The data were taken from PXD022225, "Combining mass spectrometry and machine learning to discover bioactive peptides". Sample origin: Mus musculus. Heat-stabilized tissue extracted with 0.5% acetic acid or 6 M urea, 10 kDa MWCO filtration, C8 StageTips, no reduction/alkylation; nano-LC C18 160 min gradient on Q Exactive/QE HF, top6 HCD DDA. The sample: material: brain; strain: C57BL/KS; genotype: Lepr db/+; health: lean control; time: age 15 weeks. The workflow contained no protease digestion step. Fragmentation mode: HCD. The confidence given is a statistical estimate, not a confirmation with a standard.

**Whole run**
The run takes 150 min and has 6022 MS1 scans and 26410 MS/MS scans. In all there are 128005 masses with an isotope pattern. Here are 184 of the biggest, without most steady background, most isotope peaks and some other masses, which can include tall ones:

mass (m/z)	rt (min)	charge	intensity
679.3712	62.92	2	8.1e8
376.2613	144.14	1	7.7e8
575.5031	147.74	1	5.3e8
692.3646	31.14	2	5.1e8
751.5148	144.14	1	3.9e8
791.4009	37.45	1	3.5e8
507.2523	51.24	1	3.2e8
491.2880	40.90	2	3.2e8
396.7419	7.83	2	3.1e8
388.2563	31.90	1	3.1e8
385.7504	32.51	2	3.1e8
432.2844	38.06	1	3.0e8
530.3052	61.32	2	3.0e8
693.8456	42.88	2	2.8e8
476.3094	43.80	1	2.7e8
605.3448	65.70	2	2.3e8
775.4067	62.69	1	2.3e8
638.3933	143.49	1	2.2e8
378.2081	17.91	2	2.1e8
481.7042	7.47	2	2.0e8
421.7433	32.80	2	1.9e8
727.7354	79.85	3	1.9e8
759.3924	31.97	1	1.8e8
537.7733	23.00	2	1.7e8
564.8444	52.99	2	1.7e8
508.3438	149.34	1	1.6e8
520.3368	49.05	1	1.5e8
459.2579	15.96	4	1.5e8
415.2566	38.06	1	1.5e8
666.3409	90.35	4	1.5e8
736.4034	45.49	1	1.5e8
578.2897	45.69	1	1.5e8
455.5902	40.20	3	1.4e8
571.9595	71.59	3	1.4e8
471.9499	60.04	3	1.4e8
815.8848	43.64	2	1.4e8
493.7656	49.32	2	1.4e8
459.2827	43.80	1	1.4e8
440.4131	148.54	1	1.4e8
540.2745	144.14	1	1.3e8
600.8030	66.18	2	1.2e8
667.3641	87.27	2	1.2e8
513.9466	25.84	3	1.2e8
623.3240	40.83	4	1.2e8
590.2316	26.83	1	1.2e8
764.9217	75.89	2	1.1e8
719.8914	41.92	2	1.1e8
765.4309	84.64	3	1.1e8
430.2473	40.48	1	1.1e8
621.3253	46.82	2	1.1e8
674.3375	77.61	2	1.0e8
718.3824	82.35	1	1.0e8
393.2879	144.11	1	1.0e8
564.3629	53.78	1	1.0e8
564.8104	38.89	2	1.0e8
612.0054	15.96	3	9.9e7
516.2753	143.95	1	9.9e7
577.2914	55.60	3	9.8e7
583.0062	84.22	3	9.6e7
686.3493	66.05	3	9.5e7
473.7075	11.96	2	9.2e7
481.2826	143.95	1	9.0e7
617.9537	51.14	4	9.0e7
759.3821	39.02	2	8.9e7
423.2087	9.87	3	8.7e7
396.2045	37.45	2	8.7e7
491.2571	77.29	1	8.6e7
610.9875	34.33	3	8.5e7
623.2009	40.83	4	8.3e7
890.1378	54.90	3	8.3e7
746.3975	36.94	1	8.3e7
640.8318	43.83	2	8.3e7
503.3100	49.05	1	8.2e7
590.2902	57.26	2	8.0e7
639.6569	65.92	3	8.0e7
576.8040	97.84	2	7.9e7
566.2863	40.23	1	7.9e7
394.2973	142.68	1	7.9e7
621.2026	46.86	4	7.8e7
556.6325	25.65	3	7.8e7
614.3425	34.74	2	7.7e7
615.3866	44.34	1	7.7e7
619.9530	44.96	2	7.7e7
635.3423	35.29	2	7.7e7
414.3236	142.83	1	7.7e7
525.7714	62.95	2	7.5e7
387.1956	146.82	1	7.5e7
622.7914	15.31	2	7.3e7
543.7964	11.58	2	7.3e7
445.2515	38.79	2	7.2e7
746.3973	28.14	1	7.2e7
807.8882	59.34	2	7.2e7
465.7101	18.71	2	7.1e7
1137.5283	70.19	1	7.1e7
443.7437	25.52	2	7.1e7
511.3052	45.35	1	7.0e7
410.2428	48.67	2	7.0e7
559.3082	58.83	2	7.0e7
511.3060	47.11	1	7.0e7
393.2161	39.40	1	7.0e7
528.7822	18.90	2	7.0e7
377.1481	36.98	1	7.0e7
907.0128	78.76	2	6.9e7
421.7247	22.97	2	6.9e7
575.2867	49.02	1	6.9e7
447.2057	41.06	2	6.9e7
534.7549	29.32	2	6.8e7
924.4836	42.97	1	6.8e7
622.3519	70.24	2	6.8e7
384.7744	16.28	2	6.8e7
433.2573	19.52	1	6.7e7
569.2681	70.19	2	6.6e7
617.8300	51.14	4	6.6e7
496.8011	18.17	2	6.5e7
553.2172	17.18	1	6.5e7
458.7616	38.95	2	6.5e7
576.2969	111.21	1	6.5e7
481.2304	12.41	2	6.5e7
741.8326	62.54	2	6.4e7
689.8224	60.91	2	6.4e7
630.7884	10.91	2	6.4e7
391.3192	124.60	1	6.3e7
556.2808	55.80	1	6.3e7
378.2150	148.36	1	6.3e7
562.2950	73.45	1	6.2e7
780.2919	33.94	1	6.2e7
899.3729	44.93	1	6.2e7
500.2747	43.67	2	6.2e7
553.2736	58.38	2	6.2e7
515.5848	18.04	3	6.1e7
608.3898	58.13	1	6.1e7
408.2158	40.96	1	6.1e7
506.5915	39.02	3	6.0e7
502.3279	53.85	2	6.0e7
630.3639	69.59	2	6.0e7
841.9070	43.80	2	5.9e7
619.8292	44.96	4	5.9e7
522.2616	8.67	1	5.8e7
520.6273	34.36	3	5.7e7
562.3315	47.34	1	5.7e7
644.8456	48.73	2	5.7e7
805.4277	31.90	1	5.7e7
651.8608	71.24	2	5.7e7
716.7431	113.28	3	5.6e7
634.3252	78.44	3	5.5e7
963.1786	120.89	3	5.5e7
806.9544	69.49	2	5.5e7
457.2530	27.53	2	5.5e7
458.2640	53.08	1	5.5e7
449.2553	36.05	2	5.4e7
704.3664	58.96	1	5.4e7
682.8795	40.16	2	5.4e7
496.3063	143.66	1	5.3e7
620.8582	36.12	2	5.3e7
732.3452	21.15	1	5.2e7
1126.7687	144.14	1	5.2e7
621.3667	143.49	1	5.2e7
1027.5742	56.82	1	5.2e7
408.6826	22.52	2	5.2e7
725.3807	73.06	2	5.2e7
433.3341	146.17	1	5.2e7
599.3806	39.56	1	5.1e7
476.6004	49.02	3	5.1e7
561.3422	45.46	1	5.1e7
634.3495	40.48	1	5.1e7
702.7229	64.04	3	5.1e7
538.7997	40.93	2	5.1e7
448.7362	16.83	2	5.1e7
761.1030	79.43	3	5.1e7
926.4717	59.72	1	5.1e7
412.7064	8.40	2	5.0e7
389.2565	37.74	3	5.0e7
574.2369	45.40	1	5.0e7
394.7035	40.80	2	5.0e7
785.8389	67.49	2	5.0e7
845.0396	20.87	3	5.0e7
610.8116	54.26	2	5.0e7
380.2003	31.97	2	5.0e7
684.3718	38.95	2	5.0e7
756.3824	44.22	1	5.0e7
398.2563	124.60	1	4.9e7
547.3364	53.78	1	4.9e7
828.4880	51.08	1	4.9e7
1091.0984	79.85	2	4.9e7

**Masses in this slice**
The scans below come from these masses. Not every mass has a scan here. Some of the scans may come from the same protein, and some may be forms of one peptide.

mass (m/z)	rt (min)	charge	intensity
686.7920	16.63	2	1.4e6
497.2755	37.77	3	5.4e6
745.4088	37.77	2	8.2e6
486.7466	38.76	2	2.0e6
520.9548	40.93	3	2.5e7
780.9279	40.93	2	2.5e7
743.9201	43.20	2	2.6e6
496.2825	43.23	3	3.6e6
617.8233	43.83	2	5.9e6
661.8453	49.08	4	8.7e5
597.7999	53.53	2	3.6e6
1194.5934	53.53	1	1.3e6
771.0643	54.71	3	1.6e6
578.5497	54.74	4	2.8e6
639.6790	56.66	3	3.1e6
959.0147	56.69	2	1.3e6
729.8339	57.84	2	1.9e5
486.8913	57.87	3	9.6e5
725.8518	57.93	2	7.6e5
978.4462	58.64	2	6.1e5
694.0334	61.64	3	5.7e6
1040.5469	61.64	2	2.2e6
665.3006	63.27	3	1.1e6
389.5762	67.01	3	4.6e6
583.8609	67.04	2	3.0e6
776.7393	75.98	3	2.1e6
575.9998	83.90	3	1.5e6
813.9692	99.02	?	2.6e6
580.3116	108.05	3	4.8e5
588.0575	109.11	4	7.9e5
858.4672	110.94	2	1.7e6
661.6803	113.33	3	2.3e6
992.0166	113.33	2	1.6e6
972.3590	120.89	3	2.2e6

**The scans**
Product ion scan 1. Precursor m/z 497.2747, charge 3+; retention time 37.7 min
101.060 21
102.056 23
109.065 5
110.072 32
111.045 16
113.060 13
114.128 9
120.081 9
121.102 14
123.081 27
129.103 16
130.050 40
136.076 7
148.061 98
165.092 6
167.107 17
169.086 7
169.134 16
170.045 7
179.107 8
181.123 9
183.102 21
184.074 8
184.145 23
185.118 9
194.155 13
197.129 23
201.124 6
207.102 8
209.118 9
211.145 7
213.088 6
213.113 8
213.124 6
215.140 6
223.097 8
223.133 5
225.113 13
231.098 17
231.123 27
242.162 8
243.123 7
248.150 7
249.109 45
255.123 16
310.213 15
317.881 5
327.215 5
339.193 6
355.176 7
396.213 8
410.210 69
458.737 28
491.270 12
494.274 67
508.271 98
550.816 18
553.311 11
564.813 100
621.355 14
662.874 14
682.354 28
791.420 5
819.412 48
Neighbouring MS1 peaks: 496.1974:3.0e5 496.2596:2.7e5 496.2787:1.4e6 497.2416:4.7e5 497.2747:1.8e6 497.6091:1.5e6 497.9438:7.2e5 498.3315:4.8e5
Rank 1: RVAPEEHPVLLTE
Estimated confidence: high, 99%
Fragment ions:
imm E 102.056
imm H 110.072
y1-H2O 130.050
y1 148.061
PV-CO internal 169.134
PV internal 197.129
LT internal 215.140
y2-H2O 231.098
y2 249.109
PVL internal 310.213
b3 327.215
b7^2 410.210
b8^2 458.737
p-H2O^3 491.270
b9^2 508.271
b5 553.311
b10^2 564.813
b11^2 621.355
b12-H2O^2 662.874
b6 682.354
a7 791.420
b7 819.412

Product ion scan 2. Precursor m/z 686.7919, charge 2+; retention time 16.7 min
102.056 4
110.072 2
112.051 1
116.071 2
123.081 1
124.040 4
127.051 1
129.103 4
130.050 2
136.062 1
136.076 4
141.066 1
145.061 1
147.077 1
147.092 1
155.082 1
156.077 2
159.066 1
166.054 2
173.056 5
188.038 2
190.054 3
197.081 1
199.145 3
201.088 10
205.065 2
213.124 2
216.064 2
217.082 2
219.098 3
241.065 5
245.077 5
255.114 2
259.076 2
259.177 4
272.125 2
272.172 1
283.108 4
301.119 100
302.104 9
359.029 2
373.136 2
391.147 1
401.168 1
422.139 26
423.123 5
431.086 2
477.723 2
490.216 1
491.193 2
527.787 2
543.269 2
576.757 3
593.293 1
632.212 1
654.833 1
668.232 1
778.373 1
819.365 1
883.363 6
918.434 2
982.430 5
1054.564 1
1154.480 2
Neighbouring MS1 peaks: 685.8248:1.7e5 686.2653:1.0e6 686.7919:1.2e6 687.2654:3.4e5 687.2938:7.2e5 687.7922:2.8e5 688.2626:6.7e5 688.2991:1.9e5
Rank 1: GM[+15.9949]GQKDSYVGDEA
Estimated confidence: fairly high, 90%
Fragment ions:
imm E 102.056
imm Y 136.076
b2-CH4SO 141.066
y2-H2O 201.088
b2 205.065
y2 219.098
y4-H2O 373.136
y4 391.147
y5 490.216
b8-CH4SO 819.365
b8 883.363
b9-CH4SO 918.434
b9 982.430
b11 1154.480

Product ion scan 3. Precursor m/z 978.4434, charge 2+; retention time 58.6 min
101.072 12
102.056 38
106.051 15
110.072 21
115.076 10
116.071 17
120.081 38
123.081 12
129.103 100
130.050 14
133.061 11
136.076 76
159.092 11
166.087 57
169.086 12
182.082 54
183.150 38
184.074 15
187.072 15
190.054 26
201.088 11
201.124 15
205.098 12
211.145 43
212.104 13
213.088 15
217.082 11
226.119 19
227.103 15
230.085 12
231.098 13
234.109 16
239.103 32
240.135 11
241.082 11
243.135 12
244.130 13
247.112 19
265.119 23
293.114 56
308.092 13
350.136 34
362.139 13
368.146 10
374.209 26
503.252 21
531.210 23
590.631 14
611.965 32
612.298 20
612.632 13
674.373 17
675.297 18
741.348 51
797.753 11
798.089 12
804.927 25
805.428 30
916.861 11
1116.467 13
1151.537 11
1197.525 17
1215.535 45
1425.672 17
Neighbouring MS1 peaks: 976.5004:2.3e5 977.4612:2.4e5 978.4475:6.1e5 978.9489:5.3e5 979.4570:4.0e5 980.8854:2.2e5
Rank 1: VM[+15.9949]DSGDGVTHTVPIYEGY
Estimated confidence: fairly high, 90%
Fragment ions:
imm E 102.056
imm H 110.072
imm Y 136.076
y1 182.082
y2 239.103
b2 247.112
y3-H2O 350.136
b3 362.139
y3 368.146
PIY internal 374.209
PIYE internal 503.252
y4 531.210
y6 741.348
b11 1116.467
b12-CH4SO 1151.537
b12-H2O 1197.525
b12 1215.535
b14 1425.672

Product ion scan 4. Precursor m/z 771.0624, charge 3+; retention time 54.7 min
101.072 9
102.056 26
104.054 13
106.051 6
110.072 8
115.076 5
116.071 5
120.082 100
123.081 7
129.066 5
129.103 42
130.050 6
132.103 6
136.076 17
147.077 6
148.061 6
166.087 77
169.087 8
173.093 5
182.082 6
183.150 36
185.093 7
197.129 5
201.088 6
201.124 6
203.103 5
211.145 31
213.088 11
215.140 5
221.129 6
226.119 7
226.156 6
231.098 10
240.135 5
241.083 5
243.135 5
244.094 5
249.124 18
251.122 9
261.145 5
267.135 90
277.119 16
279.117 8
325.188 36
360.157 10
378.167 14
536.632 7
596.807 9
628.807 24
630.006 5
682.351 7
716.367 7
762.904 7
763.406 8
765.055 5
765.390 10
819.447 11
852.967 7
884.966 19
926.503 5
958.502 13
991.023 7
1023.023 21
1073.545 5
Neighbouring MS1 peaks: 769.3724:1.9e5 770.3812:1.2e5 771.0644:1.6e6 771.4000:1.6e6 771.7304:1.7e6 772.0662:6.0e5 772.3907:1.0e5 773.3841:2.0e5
Rank 1: PLNPKANREKM[+15.9949]TQIMFETF
Estimated confidence: fairly high, 90%
Fragment ions:
imm Q 101.072
imm E 102.056
imm M 104.054
imm F 120.082
y1 166.087
a2 183.150
ET-CO internal 203.103
b2 211.145
ET-H2O internal 213.088
PK internal 226.156
ET internal 231.098
y2-H2O 249.124
MF-CO internal 251.122
y2 267.135
FE internal 277.119
MF internal 279.117
b3 325.188
y3-H2O 378.167
b13^2 762.904
b13^2 13C 763.406
p-H2O^3 765.055
p-NH3^3 765.390
b14^2 819.447
b15^2 884.966
b16^2 958.502
b17^2 1023.023
b18^2 1073.545

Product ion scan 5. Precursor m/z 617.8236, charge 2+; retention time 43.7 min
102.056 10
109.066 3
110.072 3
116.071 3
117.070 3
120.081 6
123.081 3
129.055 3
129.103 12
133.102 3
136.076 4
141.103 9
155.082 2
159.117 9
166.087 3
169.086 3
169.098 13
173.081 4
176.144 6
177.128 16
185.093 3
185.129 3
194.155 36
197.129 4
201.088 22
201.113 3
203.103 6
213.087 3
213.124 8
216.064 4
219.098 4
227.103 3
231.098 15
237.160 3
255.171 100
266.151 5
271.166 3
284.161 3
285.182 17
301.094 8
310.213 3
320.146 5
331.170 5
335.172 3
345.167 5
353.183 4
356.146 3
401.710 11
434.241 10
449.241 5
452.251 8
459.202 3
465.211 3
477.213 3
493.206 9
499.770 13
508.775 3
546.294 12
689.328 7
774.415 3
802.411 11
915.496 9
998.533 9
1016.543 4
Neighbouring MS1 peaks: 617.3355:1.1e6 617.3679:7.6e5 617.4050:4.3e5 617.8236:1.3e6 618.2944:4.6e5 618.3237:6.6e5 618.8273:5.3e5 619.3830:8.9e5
Rank 1: PEEHPVLLTEA
Estimated confidence: high, 99%
Fragment ions:
imm E 102.056
imm H 110.072
y2-H2O 201.088
y2 219.098
b2 227.103
PVL internal 310.213
y3 320.146
b6^2 345.167
b3 356.146
b7^2 401.710
a4 465.211
b4 493.206
b9-H2O^2 499.770
b9^2 508.775
b6 689.328
a7 774.415
b7 802.411
b8 915.496
b9-H2O 998.533
b9 1016.543

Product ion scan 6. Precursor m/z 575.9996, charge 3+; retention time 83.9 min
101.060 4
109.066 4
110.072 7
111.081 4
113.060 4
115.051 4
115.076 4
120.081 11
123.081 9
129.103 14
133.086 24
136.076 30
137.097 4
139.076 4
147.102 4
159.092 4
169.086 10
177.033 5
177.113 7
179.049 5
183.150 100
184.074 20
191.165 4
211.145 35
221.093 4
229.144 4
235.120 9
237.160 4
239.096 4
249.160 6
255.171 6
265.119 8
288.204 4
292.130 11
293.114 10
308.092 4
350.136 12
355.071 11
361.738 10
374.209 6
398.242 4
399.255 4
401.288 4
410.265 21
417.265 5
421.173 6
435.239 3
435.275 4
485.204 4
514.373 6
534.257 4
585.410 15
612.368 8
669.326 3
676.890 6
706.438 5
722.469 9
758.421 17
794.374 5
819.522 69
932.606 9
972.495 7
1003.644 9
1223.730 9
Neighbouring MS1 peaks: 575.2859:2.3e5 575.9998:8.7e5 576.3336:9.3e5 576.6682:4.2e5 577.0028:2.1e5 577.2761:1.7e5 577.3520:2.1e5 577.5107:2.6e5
Rank 1: PIYEGYALPHAILRL
Estimated confidence: high, 99%
Fragment ions:
imm H 110.072
imm Y 136.076
a2 183.150
b2 211.145
GY internal 221.093
PH internal 235.120
YE-CO internal 265.119
y2 288.204
GYA internal 292.130
YE internal 293.114
YEG internal 350.136
y6^2 361.738
b3 374.209
y3 401.288
y7^2 410.265
EGYA internal 421.173
HAIL internal 435.275
y4 514.373
y5 585.410
y11^2 612.368
y12^2 676.890
y6 722.469
y13^2 758.421
b7 794.374
y7 819.522
y8 932.606
y9 1003.644
y11 1223.730

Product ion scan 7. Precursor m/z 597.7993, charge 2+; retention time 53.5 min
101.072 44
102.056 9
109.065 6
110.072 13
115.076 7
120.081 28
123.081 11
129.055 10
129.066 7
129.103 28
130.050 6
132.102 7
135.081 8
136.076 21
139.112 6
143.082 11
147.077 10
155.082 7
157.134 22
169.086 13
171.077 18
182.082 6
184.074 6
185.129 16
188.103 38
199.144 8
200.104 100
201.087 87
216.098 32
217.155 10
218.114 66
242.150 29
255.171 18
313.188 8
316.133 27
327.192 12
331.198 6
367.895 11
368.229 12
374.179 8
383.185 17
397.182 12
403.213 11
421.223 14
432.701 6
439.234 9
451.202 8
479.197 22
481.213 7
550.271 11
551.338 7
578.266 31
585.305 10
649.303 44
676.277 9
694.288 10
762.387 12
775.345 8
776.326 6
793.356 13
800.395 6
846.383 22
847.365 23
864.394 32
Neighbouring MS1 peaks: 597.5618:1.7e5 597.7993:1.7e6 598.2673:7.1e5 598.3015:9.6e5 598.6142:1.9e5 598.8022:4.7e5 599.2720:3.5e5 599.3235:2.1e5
Rank 1: NTPAM[+15.9949]YVAIQA
Estimated confidence: high, 99%
Fragment ions:
imm Q 101.072
imm Y 136.076
a2 188.103
y2-H2O 200.104
y2-NH3 201.087
b2 216.098
y2 218.114
y3-H2O 313.188
PAM[+15.9949] internal 316.133
y3 331.198
PAM[+15.9949]Y internal 479.197
AM[+15.9949]YV internal 481.213
PAM[+15.9949]YV internal 578.266
PAM[+15.9949]YVA internal 649.303
b6-H2O 676.277
b6 694.288
b7-H2O 775.345
b7-NH3 776.326
b7 793.356
b8-CH4SO 800.395
b8-H2O 846.383
b8-NH3 847.365
b8 864.394

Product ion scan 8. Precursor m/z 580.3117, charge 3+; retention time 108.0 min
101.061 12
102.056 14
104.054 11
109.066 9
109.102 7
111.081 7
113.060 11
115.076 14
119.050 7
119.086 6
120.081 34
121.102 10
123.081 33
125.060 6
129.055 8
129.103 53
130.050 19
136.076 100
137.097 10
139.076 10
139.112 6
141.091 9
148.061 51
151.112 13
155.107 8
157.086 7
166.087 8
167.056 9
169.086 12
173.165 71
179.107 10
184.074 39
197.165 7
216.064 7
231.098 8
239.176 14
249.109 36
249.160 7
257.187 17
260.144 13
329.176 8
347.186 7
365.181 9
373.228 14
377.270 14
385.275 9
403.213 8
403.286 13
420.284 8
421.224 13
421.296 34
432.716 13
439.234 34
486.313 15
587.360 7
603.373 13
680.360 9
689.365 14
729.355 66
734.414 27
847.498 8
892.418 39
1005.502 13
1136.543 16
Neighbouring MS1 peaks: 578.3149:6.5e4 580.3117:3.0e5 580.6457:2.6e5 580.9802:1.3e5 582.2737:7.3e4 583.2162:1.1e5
Rank 1: AGRDLTDYLMKILTE
Estimated confidence: high, 99%
Fragment ions:
imm E 102.056
imm M 104.054
y1-H2O 130.050
imm Y 136.076
y1 148.061
y2-H2O 231.098
y2 249.109
b7^2 365.181
LMK internal 373.228
LMKI internal 486.313
y5 603.373
b12-H2O^2 680.360
b12^2 689.365
b7 729.355
y6 734.414
y7 847.498
b8 892.418
b9 1005.502
b10 1136.543

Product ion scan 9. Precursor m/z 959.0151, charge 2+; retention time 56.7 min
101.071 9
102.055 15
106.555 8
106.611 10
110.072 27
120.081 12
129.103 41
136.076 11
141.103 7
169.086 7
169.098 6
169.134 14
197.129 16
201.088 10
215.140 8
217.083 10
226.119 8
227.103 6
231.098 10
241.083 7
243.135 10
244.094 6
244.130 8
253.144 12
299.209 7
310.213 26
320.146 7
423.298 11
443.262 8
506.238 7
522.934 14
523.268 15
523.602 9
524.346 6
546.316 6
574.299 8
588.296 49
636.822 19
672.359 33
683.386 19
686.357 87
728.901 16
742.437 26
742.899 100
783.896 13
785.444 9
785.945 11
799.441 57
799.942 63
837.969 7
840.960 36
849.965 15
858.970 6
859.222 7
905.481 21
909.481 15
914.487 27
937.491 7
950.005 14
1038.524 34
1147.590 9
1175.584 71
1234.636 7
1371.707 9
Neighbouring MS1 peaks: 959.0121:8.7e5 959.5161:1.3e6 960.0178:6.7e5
Against scan 5, the neutral mass is about 682.38 Da heavier. Recurring here: that scan's y3. Shifted by that mass, divided by the ion's charge: that scan's b2 to 909.481 (b8 here), b3 to 1038.524 (b9 here), b4 to 1175.584 (b10 here), b6 to 1371.707 (b12 here), b6^2 to 686.357 (b12^2 here).
Rank 1: NELRVAPEEHPVLLTEA
Estimated confidence: high, 99%
Fragment ions:
imm E 102.055
imm H 110.072
AP-CO internal 141.103
AP internal 169.098
PV-CO internal 169.134
PV internal 197.129
y2-H2O 201.088
LT internal 215.140
PE internal 227.103
TE internal 231.098
EL internal 243.135
b2 244.094
PVL internal 310.213
y3 320.146
PVLL internal 423.298
PVLLT internal 524.346
y5 546.316
b10^2 588.296
b11^2 636.822
b6 683.386
b12^2 686.357
y7 742.437
b13^2 742.899
b14^2 799.441
b14^2 13C 799.942
b15-H2O^2 840.960
b15^2 849.965
b16-H2O^2 905.481
b8 909.481
b16^2 914.487
p-H2O^2 950.005
b9 1038.524
a10 1147.590
b10 1175.584
y11 1234.636
b12 1371.707

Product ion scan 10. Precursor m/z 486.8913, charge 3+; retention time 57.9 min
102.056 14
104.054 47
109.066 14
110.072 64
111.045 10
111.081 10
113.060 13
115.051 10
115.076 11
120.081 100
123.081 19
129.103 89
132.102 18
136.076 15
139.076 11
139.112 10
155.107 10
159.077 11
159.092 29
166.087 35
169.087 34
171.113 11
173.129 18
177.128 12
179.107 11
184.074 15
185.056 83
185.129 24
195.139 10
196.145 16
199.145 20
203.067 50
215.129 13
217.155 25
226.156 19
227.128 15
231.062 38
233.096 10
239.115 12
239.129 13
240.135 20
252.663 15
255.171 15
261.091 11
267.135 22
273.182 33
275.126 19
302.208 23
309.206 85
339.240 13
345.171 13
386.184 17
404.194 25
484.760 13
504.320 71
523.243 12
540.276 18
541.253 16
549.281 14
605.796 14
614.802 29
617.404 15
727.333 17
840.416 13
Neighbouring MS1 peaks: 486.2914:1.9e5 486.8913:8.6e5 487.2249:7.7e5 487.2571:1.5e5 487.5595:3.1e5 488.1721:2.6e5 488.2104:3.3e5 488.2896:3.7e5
Rank 1: DDMEKIWHHTF
Estimated confidence: high, 99%
Fragment ions:
imm E 102.056
imm M 104.054
imm H 110.072
imm F 120.081
imm W 159.092
y1 166.087
a2 203.067
b2 231.062
y2 267.135
y3-H2O 386.184
y3 404.194
y7^2 484.760
y4-H2O 523.243
y8-H2O^2 540.276
y4 541.253
y8^2 549.281
y9-H2O^2 605.796
y9^2 614.802
y5 727.333
y6 840.416

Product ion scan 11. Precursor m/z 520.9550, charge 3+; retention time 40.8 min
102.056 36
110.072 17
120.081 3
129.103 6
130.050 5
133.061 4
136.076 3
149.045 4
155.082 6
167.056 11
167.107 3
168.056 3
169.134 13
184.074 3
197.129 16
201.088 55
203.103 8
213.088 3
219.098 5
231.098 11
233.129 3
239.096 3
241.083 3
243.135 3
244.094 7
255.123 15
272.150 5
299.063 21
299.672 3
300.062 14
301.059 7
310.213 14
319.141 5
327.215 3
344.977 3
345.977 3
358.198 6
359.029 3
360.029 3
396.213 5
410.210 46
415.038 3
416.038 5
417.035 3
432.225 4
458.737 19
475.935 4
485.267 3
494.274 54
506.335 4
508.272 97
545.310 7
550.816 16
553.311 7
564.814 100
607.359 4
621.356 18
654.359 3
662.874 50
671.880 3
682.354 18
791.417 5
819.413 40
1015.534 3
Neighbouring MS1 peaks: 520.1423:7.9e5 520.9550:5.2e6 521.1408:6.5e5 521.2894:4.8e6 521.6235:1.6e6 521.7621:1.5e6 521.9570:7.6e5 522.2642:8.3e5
Against scan 1, this peptide measures about 71.04 Da heavier. The peaks in common include that scan's b5, b6, b7, b7^2, b8^2, b9^2, b10^2 and b11^2. Shifted by that mass: scan 1's y1 to 219.098 (y2 here).
Rank 1: RVAPEEHPVLLTEA
Estimated confidence: high, 99%
Fragment ions:
imm E 102.056
imm H 110.072
PV-CO internal 169.134
PV internal 197.129
y2-H2O 201.088
TE-CO internal 203.103
TE-H2O internal 213.088
y2 219.098
TE internal 231.098
PVL internal 310.213
b3 327.215
b7^2 410.210
b8^2 458.737
b9^2 508.272
b5 553.311
b10^2 564.814
b11^2 621.356
a6 654.359
b12-H2O^2 662.874
b12^2 671.880
b6 682.354
a7 791.417
b7 819.413
b9 1015.534

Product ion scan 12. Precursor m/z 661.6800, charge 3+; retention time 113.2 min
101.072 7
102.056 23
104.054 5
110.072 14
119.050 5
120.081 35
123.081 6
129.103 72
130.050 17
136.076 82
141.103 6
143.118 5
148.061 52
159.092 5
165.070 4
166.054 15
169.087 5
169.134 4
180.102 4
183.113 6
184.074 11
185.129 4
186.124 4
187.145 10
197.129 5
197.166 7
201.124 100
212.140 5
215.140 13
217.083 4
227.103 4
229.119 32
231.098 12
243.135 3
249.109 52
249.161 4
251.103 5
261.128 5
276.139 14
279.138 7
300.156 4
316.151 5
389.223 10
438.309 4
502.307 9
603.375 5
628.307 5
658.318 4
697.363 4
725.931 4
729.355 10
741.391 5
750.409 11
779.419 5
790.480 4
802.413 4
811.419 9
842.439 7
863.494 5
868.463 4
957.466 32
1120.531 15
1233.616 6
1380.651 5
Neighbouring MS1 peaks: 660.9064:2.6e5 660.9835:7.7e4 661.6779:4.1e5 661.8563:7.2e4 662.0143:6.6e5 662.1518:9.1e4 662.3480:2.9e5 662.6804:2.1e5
Against scan 8, the neutral mass is about 244.10 Da heavier. The peaks in common include scan 8's y1, y2 and y5. Shifted by that mass, divided by the ion's charge: scan 8's b10 to 1380.651 (b12 here), b12^2 to 811.419 (b14^2 here).
Rank 1: DLAGRDLTDYLM[+15.9949]KILTE
Estimated confidence: high, 99%
Fragment ions:
imm E 102.056
imm M 104.054
y1-H2O 130.050
imm Y 136.076
y1 148.061
LA internal 185.129
LT-CO internal 187.145
LT-H2O internal 197.129
a2 201.124
LT internal 215.140
TD internal 217.083
b2 229.119
y2-H2O 231.098
y2 249.109
LM[+15.9949] internal 261.128
M[+15.9949]K internal 276.139
b3 300.156
LM[+15.9949]K internal 389.223
LM[+15.9949]KI internal 502.307
y5 603.375
b6 628.307
b7 741.391
y6 750.409
b14-H2O^2 802.413
b14^2 811.419
b8 842.439
y7 863.494
b9 957.466
b10 1120.531
b11 1233.616
b12 1380.651

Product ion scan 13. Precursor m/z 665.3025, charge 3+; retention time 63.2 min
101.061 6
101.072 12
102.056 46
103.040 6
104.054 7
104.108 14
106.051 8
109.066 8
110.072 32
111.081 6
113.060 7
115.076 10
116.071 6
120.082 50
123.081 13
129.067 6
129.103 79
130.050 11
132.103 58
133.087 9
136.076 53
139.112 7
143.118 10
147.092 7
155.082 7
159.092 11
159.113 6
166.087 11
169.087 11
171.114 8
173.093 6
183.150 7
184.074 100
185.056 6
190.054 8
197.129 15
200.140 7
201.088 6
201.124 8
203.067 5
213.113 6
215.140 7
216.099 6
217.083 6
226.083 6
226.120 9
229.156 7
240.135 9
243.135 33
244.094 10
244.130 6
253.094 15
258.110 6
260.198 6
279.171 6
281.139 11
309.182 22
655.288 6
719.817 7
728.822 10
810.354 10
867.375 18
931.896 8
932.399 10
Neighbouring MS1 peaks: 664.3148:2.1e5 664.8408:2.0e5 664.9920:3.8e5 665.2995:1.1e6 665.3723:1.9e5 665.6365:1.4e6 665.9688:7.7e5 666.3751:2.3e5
Rank 1: DDM[+15.9949]EKIWHHTFYNEL
Estimated confidence: fairly high, 90%
Fragment ions:
imm E 102.056
imm M 104.054
imm H 110.072
imm F 120.082
y1 132.103
imm Y 136.076
imm W 159.092
a2 203.067
y2-H2O 243.135
b10^2 655.288
b11-H2O^2 719.817
b11^2 728.822
b12^2 810.354
b13^2 867.375
b14^2 931.896
b14^2 13C 932.399

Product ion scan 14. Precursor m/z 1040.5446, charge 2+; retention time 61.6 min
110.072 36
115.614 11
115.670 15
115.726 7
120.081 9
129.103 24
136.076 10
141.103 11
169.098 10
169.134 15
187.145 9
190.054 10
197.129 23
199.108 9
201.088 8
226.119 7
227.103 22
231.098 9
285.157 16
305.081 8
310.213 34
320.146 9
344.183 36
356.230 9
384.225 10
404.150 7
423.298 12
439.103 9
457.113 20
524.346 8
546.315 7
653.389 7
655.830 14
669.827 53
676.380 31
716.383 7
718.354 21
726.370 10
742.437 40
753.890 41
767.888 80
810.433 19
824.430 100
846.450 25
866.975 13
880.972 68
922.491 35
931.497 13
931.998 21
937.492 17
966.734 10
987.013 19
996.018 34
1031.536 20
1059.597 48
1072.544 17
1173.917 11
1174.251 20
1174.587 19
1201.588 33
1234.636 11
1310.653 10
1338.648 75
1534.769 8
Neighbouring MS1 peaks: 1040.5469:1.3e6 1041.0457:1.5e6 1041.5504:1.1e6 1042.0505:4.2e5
Against scan 9, the neutral mass is about 163.06 Da heavier. Shared peaks include scan 9's y3, y5, y7 and y11. Shifted by that mass, divided by the ion's charge: that scan's b6 to 846.450 (b7 here), b8 to 1072.544 (b9 here), b9 to 1201.588 (b10 here), b10 to 1338.648 (b11 here), b10^2 to 669.827 (b11^2 here).
Rank 1: YNELRVAPEEHPVLLTEA
Estimated confidence: high, 99%
Fragment ions:
imm H 110.072
imm Y 136.076
AP-CO internal 141.103
AP internal 169.098
PV-CO internal 169.134
PV internal 197.129
PE-CO internal 199.108
y2-H2O 201.088
PE internal 227.103
TE internal 231.098
PVL internal 310.213
y3 320.146
LTE internal 344.183
PVLL internal 423.298
PVLLT internal 524.346
y5 546.315
PVLLTE internal 653.389
b11^2 669.827
b12^2 718.354
y7 742.437
b13^2 767.888
b14^2 824.430
b7 846.450
b15^2 880.972
b16-H2O^2 922.491
b16^2 931.497
b16^2 13C 931.998
b17-H2O^2 987.013
b17^2 996.018
p-H2O^2 1031.536
b9 1072.544
b10 1201.588
y11 1234.636
a11 1310.653
b11 1338.648
b13 1534.769

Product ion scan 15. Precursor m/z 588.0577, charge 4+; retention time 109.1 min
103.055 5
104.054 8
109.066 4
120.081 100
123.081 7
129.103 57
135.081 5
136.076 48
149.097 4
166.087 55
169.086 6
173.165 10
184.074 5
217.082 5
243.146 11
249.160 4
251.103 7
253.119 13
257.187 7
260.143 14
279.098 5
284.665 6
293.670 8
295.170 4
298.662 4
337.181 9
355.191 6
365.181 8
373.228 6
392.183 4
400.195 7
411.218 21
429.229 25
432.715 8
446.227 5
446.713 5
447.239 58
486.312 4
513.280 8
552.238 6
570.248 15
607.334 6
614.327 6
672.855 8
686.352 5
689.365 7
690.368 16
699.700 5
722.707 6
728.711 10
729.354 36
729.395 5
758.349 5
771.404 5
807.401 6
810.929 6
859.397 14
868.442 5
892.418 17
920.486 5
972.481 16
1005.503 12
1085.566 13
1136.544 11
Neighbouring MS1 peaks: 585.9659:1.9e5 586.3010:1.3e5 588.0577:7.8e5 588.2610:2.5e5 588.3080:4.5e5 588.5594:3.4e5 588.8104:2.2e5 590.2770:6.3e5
Relative to scan 8, this peptide measures about 610.29 Da heavier. Shared peaks include that scan's b7, b7^2, b8, b9, b10 and b12^2. Moved by the same mass: that scan's y1 to 758.349 (y6 here), y2 to 859.397 (y7 here).
Rank 1: AGRDLTDYLMKILTERGYSF
Estimated confidence: high, 99%
Fragment ions:
imm M 104.054
imm F 120.081
imm Y 136.076
y1 166.087
TD internal 217.082
YS internal 251.103
y2 253.119
MK internal 260.143
DY internal 279.098
b6-H2O^2 298.662
b7^2 365.181
LMK internal 373.228
DYL internal 392.183
b4 400.195
b8^2 446.713
LMKI internal 486.312
b5 513.280
y10^2 607.334
b6 614.327
y11^2 672.855
b12^2 689.365
b18^3 699.700
b19^3 728.711
b7 729.354
y12^2 729.395
y6 758.349
y13^2 810.929
y7 859.397
y14^2 868.442
b8 892.418
y8 972.481
b9 1005.503
y9 1085.566
b10 1136.544

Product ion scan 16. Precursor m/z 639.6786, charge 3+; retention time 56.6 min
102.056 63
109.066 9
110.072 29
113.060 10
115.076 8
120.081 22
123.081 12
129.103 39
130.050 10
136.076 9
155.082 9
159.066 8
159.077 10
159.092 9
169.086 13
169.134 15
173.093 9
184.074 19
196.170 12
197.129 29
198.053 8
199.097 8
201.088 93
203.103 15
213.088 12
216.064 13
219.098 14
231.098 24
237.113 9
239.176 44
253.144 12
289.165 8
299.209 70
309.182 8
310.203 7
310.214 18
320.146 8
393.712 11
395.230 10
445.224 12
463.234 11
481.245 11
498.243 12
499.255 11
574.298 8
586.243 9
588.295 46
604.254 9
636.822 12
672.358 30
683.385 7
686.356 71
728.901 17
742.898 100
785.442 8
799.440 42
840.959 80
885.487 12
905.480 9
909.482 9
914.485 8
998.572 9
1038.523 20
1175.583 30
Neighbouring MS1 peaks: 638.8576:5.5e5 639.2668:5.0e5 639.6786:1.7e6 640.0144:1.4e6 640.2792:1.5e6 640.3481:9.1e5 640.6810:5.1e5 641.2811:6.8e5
The same neutral mass as scan 9, at another charge and at about the same time. Recurring here: scan 9's b10, b10^2, b11^2, b12^2, b13^2, b14^2, b16^2 and y3.
Rank 1: NELRVAPEEHPVLLTEA
Estimated confidence: high, 99%
Fragment ions:
imm E 102.056
imm H 110.072
PV-CO internal 169.134
PV internal 197.129
y2-H2O 201.088
TE-CO internal 203.103
TE-H2O internal 213.088
y2 219.098
TE internal 231.098
PVL internal 310.214
y3 320.146
EHPV internal 463.234
b10^2 588.295
b11^2 636.822
b6 683.385
b12^2 686.356
b13^2 742.898
b14^2 799.440
b15-H2O^2 840.959
b16-H2O^2 905.480
b8 909.482
b16^2 914.485
b9 1038.523
b10 1175.583

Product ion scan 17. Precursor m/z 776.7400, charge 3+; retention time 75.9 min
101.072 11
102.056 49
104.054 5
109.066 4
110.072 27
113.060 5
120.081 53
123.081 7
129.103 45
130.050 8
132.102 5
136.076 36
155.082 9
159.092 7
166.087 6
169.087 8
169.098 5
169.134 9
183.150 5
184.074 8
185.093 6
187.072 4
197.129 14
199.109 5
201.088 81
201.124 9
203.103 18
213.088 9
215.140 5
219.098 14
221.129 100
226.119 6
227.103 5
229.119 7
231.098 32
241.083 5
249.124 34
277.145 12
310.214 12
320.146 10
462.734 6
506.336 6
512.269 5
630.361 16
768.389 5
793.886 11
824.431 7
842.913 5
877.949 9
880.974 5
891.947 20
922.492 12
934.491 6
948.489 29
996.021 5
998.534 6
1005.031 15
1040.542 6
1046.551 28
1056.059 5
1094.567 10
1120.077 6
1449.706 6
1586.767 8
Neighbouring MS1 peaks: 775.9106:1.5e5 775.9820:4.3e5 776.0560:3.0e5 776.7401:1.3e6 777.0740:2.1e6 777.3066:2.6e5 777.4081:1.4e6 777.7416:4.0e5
Compared with scan 14, this peptide measures about 248.12 Da heavier. Shared peaks include scan 14's y3. Shifted by that mass, divided by the ion's charge: that scan's b7 to 1094.567 (b9 here), b10 to 1449.706 (b12 here), b11 to 1586.767 (b13 here), b11^2 to 793.886 (b13^2 here), b13^2 to 891.947 (b15^2 here).
Rank 1: TFYNELRVAPEEHPVLLTEA
Estimated confidence: high, 99%
Fragment ions:
imm E 102.056
imm H 110.072
imm F 120.081
imm Y 136.076
AP internal 169.098
PV-CO internal 169.134
PV internal 197.129
PE-CO internal 199.109
y2-H2O 201.088
TE-CO internal 203.103
TE-H2O internal 213.088
LT internal 215.140
y2 219.098
a2 221.129
PE internal 227.103
TE internal 231.098
b2 249.124
PVL internal 310.214
y3 320.146
b7^2 462.734
b8^2 512.269
b13^2 793.886
b15^2 891.947
b16^2 948.489
b17-H2O^2 996.021
b17^2 1005.031
y18^2 1040.542
b18-H2O^2 1046.551
b9 1094.567
b19^2 1120.077
b12 1449.706
b13 1586.767

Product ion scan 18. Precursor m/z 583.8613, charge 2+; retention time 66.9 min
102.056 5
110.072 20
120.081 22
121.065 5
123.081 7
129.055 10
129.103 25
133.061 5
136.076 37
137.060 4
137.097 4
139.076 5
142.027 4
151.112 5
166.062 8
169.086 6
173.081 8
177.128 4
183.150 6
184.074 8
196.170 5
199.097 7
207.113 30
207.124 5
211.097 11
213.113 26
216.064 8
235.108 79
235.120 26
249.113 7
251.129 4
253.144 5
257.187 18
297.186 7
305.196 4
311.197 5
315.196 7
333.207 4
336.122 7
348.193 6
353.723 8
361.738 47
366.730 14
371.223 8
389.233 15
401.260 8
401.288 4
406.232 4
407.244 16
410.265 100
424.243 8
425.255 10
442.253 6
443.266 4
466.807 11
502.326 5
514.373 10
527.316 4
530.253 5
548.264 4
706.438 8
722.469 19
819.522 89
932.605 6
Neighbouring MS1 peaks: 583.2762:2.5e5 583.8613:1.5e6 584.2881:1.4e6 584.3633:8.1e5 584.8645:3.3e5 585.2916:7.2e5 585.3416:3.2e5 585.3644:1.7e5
Compared with scan 6, the neutral mass is about 559.27 Da lighter. Shared peaks include that scan's y3, y4, y6, y6^2, y7, y7^2 and y8. Shifted by that mass: scan 6's b7 to 235.108 (b2 here).
Rank 1: YALPHAILRL
Estimated confidence: high, 99%
Fragment ions:
imm H 110.072
imm Y 136.076
a2 207.113
PH-CO internal 207.124
b2 235.108
PH internal 235.120
b3 348.193
y6^2 361.738
y3 401.288
y7^2 410.265
y8^2 466.807
y9^2 502.326
y4 514.373
y6 722.469
y7 819.522
y8 932.605

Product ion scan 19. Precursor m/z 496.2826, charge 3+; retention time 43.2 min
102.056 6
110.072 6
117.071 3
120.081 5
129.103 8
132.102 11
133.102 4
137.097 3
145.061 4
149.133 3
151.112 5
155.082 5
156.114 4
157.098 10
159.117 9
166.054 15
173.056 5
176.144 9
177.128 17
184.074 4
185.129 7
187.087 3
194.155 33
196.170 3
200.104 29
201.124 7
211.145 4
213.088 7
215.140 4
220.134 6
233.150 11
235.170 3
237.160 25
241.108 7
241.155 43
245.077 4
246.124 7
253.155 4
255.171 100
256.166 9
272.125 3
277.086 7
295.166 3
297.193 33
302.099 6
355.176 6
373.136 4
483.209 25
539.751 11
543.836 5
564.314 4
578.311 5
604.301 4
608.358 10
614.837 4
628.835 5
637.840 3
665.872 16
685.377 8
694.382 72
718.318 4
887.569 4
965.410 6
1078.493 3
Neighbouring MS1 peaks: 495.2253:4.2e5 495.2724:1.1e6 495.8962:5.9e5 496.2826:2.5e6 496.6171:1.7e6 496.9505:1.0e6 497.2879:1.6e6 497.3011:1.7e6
Rank 1: VGDEAQSKRGILTL
Estimated confidence: high, 99%
Fragment ions:
imm E 102.056
a2 129.103
y1 132.102
b2 157.098
y2-H2O 215.140
y2 233.150
b3 272.125
GDE internal 302.099
GDEA internal 373.136
y10^2 543.836
y11^2 608.358
y12^2 665.872
y13-H2O^2 685.377
y13^2 694.382
y8 887.569

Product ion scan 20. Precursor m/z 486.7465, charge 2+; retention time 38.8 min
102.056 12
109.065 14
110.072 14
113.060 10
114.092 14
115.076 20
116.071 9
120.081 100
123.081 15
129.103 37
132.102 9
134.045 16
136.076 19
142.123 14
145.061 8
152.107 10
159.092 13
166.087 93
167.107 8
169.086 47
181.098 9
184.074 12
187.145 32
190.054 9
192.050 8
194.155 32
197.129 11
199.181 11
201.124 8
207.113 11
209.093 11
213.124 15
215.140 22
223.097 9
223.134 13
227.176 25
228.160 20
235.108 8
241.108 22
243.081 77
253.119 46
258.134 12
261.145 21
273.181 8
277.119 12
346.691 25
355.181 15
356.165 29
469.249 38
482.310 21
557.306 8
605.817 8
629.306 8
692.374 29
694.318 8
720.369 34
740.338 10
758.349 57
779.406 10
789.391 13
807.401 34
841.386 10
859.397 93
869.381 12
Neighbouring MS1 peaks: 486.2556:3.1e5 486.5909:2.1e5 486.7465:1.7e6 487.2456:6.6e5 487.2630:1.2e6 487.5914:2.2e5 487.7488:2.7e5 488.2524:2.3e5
Relative to scan 15, the neutral mass is about 1376.72 Da lighter. Recurring here: scan 15's y1, y2, y6 and y7.
Rank 1: LTERGYSF
Estimated confidence: high, 99%
Fragment ions:
imm E 102.056
imm F 120.081
imm Y 136.076
y1 166.087
a2 187.145
b2-H2O 197.129
b2 215.140
y2-H2O 235.108
y2 253.119
b5 557.306
y5 629.306
a6 692.374
b6 720.369
y6-H2O 740.338
y6 758.349
a7 779.406
b7-H2O 789.391
b7 807.401
y7-H2O 841.386
y7 859.397

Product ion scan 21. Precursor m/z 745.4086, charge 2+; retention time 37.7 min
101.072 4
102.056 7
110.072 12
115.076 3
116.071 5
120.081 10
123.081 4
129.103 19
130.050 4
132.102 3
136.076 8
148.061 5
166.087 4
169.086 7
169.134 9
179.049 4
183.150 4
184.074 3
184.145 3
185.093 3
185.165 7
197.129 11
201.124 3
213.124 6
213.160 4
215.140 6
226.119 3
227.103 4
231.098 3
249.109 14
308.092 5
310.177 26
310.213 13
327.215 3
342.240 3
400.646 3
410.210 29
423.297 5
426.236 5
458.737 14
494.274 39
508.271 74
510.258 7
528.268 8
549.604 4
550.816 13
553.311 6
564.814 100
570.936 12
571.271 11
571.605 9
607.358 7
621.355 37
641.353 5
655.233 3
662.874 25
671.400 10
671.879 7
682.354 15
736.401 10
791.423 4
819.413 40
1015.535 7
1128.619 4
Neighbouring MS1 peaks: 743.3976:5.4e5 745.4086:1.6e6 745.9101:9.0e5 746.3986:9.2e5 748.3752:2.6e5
The same neutral mass as scan 1, at another charge and at about the same time. Shared peaks include that scan's b7, b7^2, b8^2, b9^2, b10^2, b11^2, y1 and y2.
Rank 1: RVAPEEHPVLLTE
Estimated confidence: high, 99%
Fragment ions:
imm E 102.056
imm H 110.072
y1-H2O 130.050
y1 148.061
PV-CO internal 169.134
VL-CO internal 185.165
PV internal 197.129
VL internal 213.160
LT internal 215.140
PE internal 227.103
y2-H2O 231.098
y2 249.109
PVL internal 310.213
b3 327.215
b7^2 410.210
PVLL internal 423.297
b8^2 458.737
b9^2 508.271
b5 553.311
b10^2 564.814
b11^2 621.355
b12-H2O^2 662.874
y6 671.400
b12^2 671.879
b6 682.354
p-H2O^2 736.401
a7 791.423
b7 819.413
b9 1015.535
b10 1128.619

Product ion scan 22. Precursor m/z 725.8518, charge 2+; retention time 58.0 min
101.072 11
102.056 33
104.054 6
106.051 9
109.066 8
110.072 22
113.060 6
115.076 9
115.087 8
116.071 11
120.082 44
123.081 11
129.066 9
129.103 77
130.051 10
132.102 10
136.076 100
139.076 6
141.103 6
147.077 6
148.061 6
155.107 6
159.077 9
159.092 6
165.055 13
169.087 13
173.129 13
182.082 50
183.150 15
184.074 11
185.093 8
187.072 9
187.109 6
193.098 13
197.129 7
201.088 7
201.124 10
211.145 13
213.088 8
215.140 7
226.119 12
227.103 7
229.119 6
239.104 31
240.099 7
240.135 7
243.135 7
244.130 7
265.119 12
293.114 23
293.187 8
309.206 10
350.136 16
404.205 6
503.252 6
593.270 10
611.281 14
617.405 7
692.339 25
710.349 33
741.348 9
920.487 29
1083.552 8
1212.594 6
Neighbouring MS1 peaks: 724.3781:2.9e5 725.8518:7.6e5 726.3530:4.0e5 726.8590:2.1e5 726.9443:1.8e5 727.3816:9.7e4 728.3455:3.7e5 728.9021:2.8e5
Compared with scan 3, this peptide measures about 505.18 Da lighter. The peaks in common include scan 3's y1, y2 and y6. Moved by the same mass: that scan's b11 to 611.281 (b6 here), b12 to 710.349 (b7 here), b14 to 920.487 (b9 here).
Rank 1: DGVTHTVPIYEGY
Estimated confidence: high, 99%
Fragment ions:
imm E 102.056
imm H 110.072
imm Y 136.076
y1 182.082
y2 239.104
a3 244.130
y3-H2O 350.136
b8^2 404.205
PIYE internal 503.252
b6-H2O 593.270
b6 611.281
b7-H2O 692.339
b7 710.349
y6 741.348
b9 920.487
b10 1083.552
b11 1212.594

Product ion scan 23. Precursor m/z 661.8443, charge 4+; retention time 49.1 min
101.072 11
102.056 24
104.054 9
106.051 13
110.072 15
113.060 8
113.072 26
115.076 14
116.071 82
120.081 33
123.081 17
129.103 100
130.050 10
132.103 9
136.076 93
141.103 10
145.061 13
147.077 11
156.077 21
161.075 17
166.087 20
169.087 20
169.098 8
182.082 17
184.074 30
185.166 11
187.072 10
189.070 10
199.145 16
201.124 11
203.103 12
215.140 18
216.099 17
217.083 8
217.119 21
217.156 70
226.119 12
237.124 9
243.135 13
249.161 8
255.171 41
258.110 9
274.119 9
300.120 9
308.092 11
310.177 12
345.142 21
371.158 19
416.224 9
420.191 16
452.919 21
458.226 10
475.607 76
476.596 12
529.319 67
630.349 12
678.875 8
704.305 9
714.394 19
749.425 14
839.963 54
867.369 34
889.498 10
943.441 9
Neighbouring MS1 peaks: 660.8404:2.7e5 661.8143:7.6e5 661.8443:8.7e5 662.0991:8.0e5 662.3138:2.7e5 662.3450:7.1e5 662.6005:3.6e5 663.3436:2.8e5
Rank 1: GMGQKDSYVGDEAQSKRGILTLKY
Estimated confidence: fairly high, 90%
Fragment ions:
imm Q 101.072
imm E 102.056
imm M 104.054
imm Y 136.076
y2-NH3^2 147.077
a2 161.075
y1 182.082
b2 189.070
y2 310.177
b7 704.305
y15^2 839.963
b8 867.369
y16^2 889.498

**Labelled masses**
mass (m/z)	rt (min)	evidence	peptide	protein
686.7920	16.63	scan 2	GM[+15.9949]GQKDSYVGDEA	Actg1 (or a close relative)
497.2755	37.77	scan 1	RVAPEEHPVLLTE	Actg1 (or a close relative)
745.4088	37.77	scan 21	RVAPEEHPVLLTE	Actg1 (or a close relative)
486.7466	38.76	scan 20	LTERGYSF	Actg1 (or a close relative)
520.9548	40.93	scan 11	RVAPEEHPVLLTEA	Actg1 (or a close relative)
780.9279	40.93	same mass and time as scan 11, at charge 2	RVAPEEHPVLLTEA	Actg1 (or a close relative)
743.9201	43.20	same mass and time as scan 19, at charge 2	VGDEAQSKRGILTL	Actg1 (or a close relative)
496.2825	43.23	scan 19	VGDEAQSKRGILTL	Actg1 (or a close relative)
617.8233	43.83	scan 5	PEEHPVLLTEA	Actg1 (or a close relative)
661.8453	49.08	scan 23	GMGQKDSYVGDEAQSKRGILTLKY	Actg1 (or a close relative)
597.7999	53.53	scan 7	NTPAM[+15.9949]YVAIQA	Actg1 (or a close relative)
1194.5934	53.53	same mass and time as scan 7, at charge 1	NTPAM[+15.9949]YVAIQA	Actg1 (or a close relative)
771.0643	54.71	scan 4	PLNPKANREKM[+15.9949]TQIMFETF	Actg1 (or a close relative)
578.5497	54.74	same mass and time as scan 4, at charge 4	PLNPKANREKM[+15.9949]TQIMFETF	Actg1 (or a close relative)
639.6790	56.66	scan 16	NELRVAPEEHPVLLTEA	Actg1 (or a close relative)
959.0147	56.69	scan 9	NELRVAPEEHPVLLTEA	Actg1 (or a close relative)
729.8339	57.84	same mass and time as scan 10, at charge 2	DDMEKIWHHTF	Actg1 (or a close relative)
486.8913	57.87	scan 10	DDMEKIWHHTF	Actg1 (or a close relative)
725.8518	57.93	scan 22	DGVTHTVPIYEGY	Actg1 (or a close relative)
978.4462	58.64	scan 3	VM[+15.9949]DSGDGVTHTVPIYEGY	Actg1 (or a close relative)
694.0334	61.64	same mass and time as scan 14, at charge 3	YNELRVAPEEHPVLLTEA	Actg1 (or a close relative)
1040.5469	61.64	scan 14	YNELRVAPEEHPVLLTEA	Actg1 (or a close relative)
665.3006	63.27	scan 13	DDM[+15.9949]EKIWHHTFYNEL	Actg1 (or a close relative)
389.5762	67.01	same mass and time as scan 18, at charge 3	YALPHAILRL	Actg1 (or a close relative)
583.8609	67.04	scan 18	YALPHAILRL	Actg1 (or a close relative)
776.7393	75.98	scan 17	TFYNELRVAPEEHPVLLTEA	Actg1 (or a close relative)
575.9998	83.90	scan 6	PIYEGYALPHAILRL	Actg1 (or a close relative)
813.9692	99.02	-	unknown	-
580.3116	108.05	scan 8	AGRDLTDYLMKILTE	Actg1 (or a close relative)
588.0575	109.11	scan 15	AGRDLTDYLMKILTERGYSF	Actg1 (or a close relative)
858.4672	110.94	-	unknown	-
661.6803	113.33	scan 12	DLAGRDLTDYLM[+15.9949]KILTE	Actg1 (or a close relative)
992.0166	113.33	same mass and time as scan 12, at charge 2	DLAGRDLTDYLM[+15.9949]KILTE	Actg1 (or a close relative)
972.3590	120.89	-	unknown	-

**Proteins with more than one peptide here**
- Scans 1, 2, 3, 4, 5, 6, 7, 8, 9, 10, 11, 12, 13, 14, 15, 16, 17, 18, 19, 20, 21, 22 and 23: 21 peptides of Actin, cytoplasmic 2 (Actg1, P63260). These scans cover residues 46-69, 80-138 and 152-200 of its 375 residues. Each could also come from a close relative.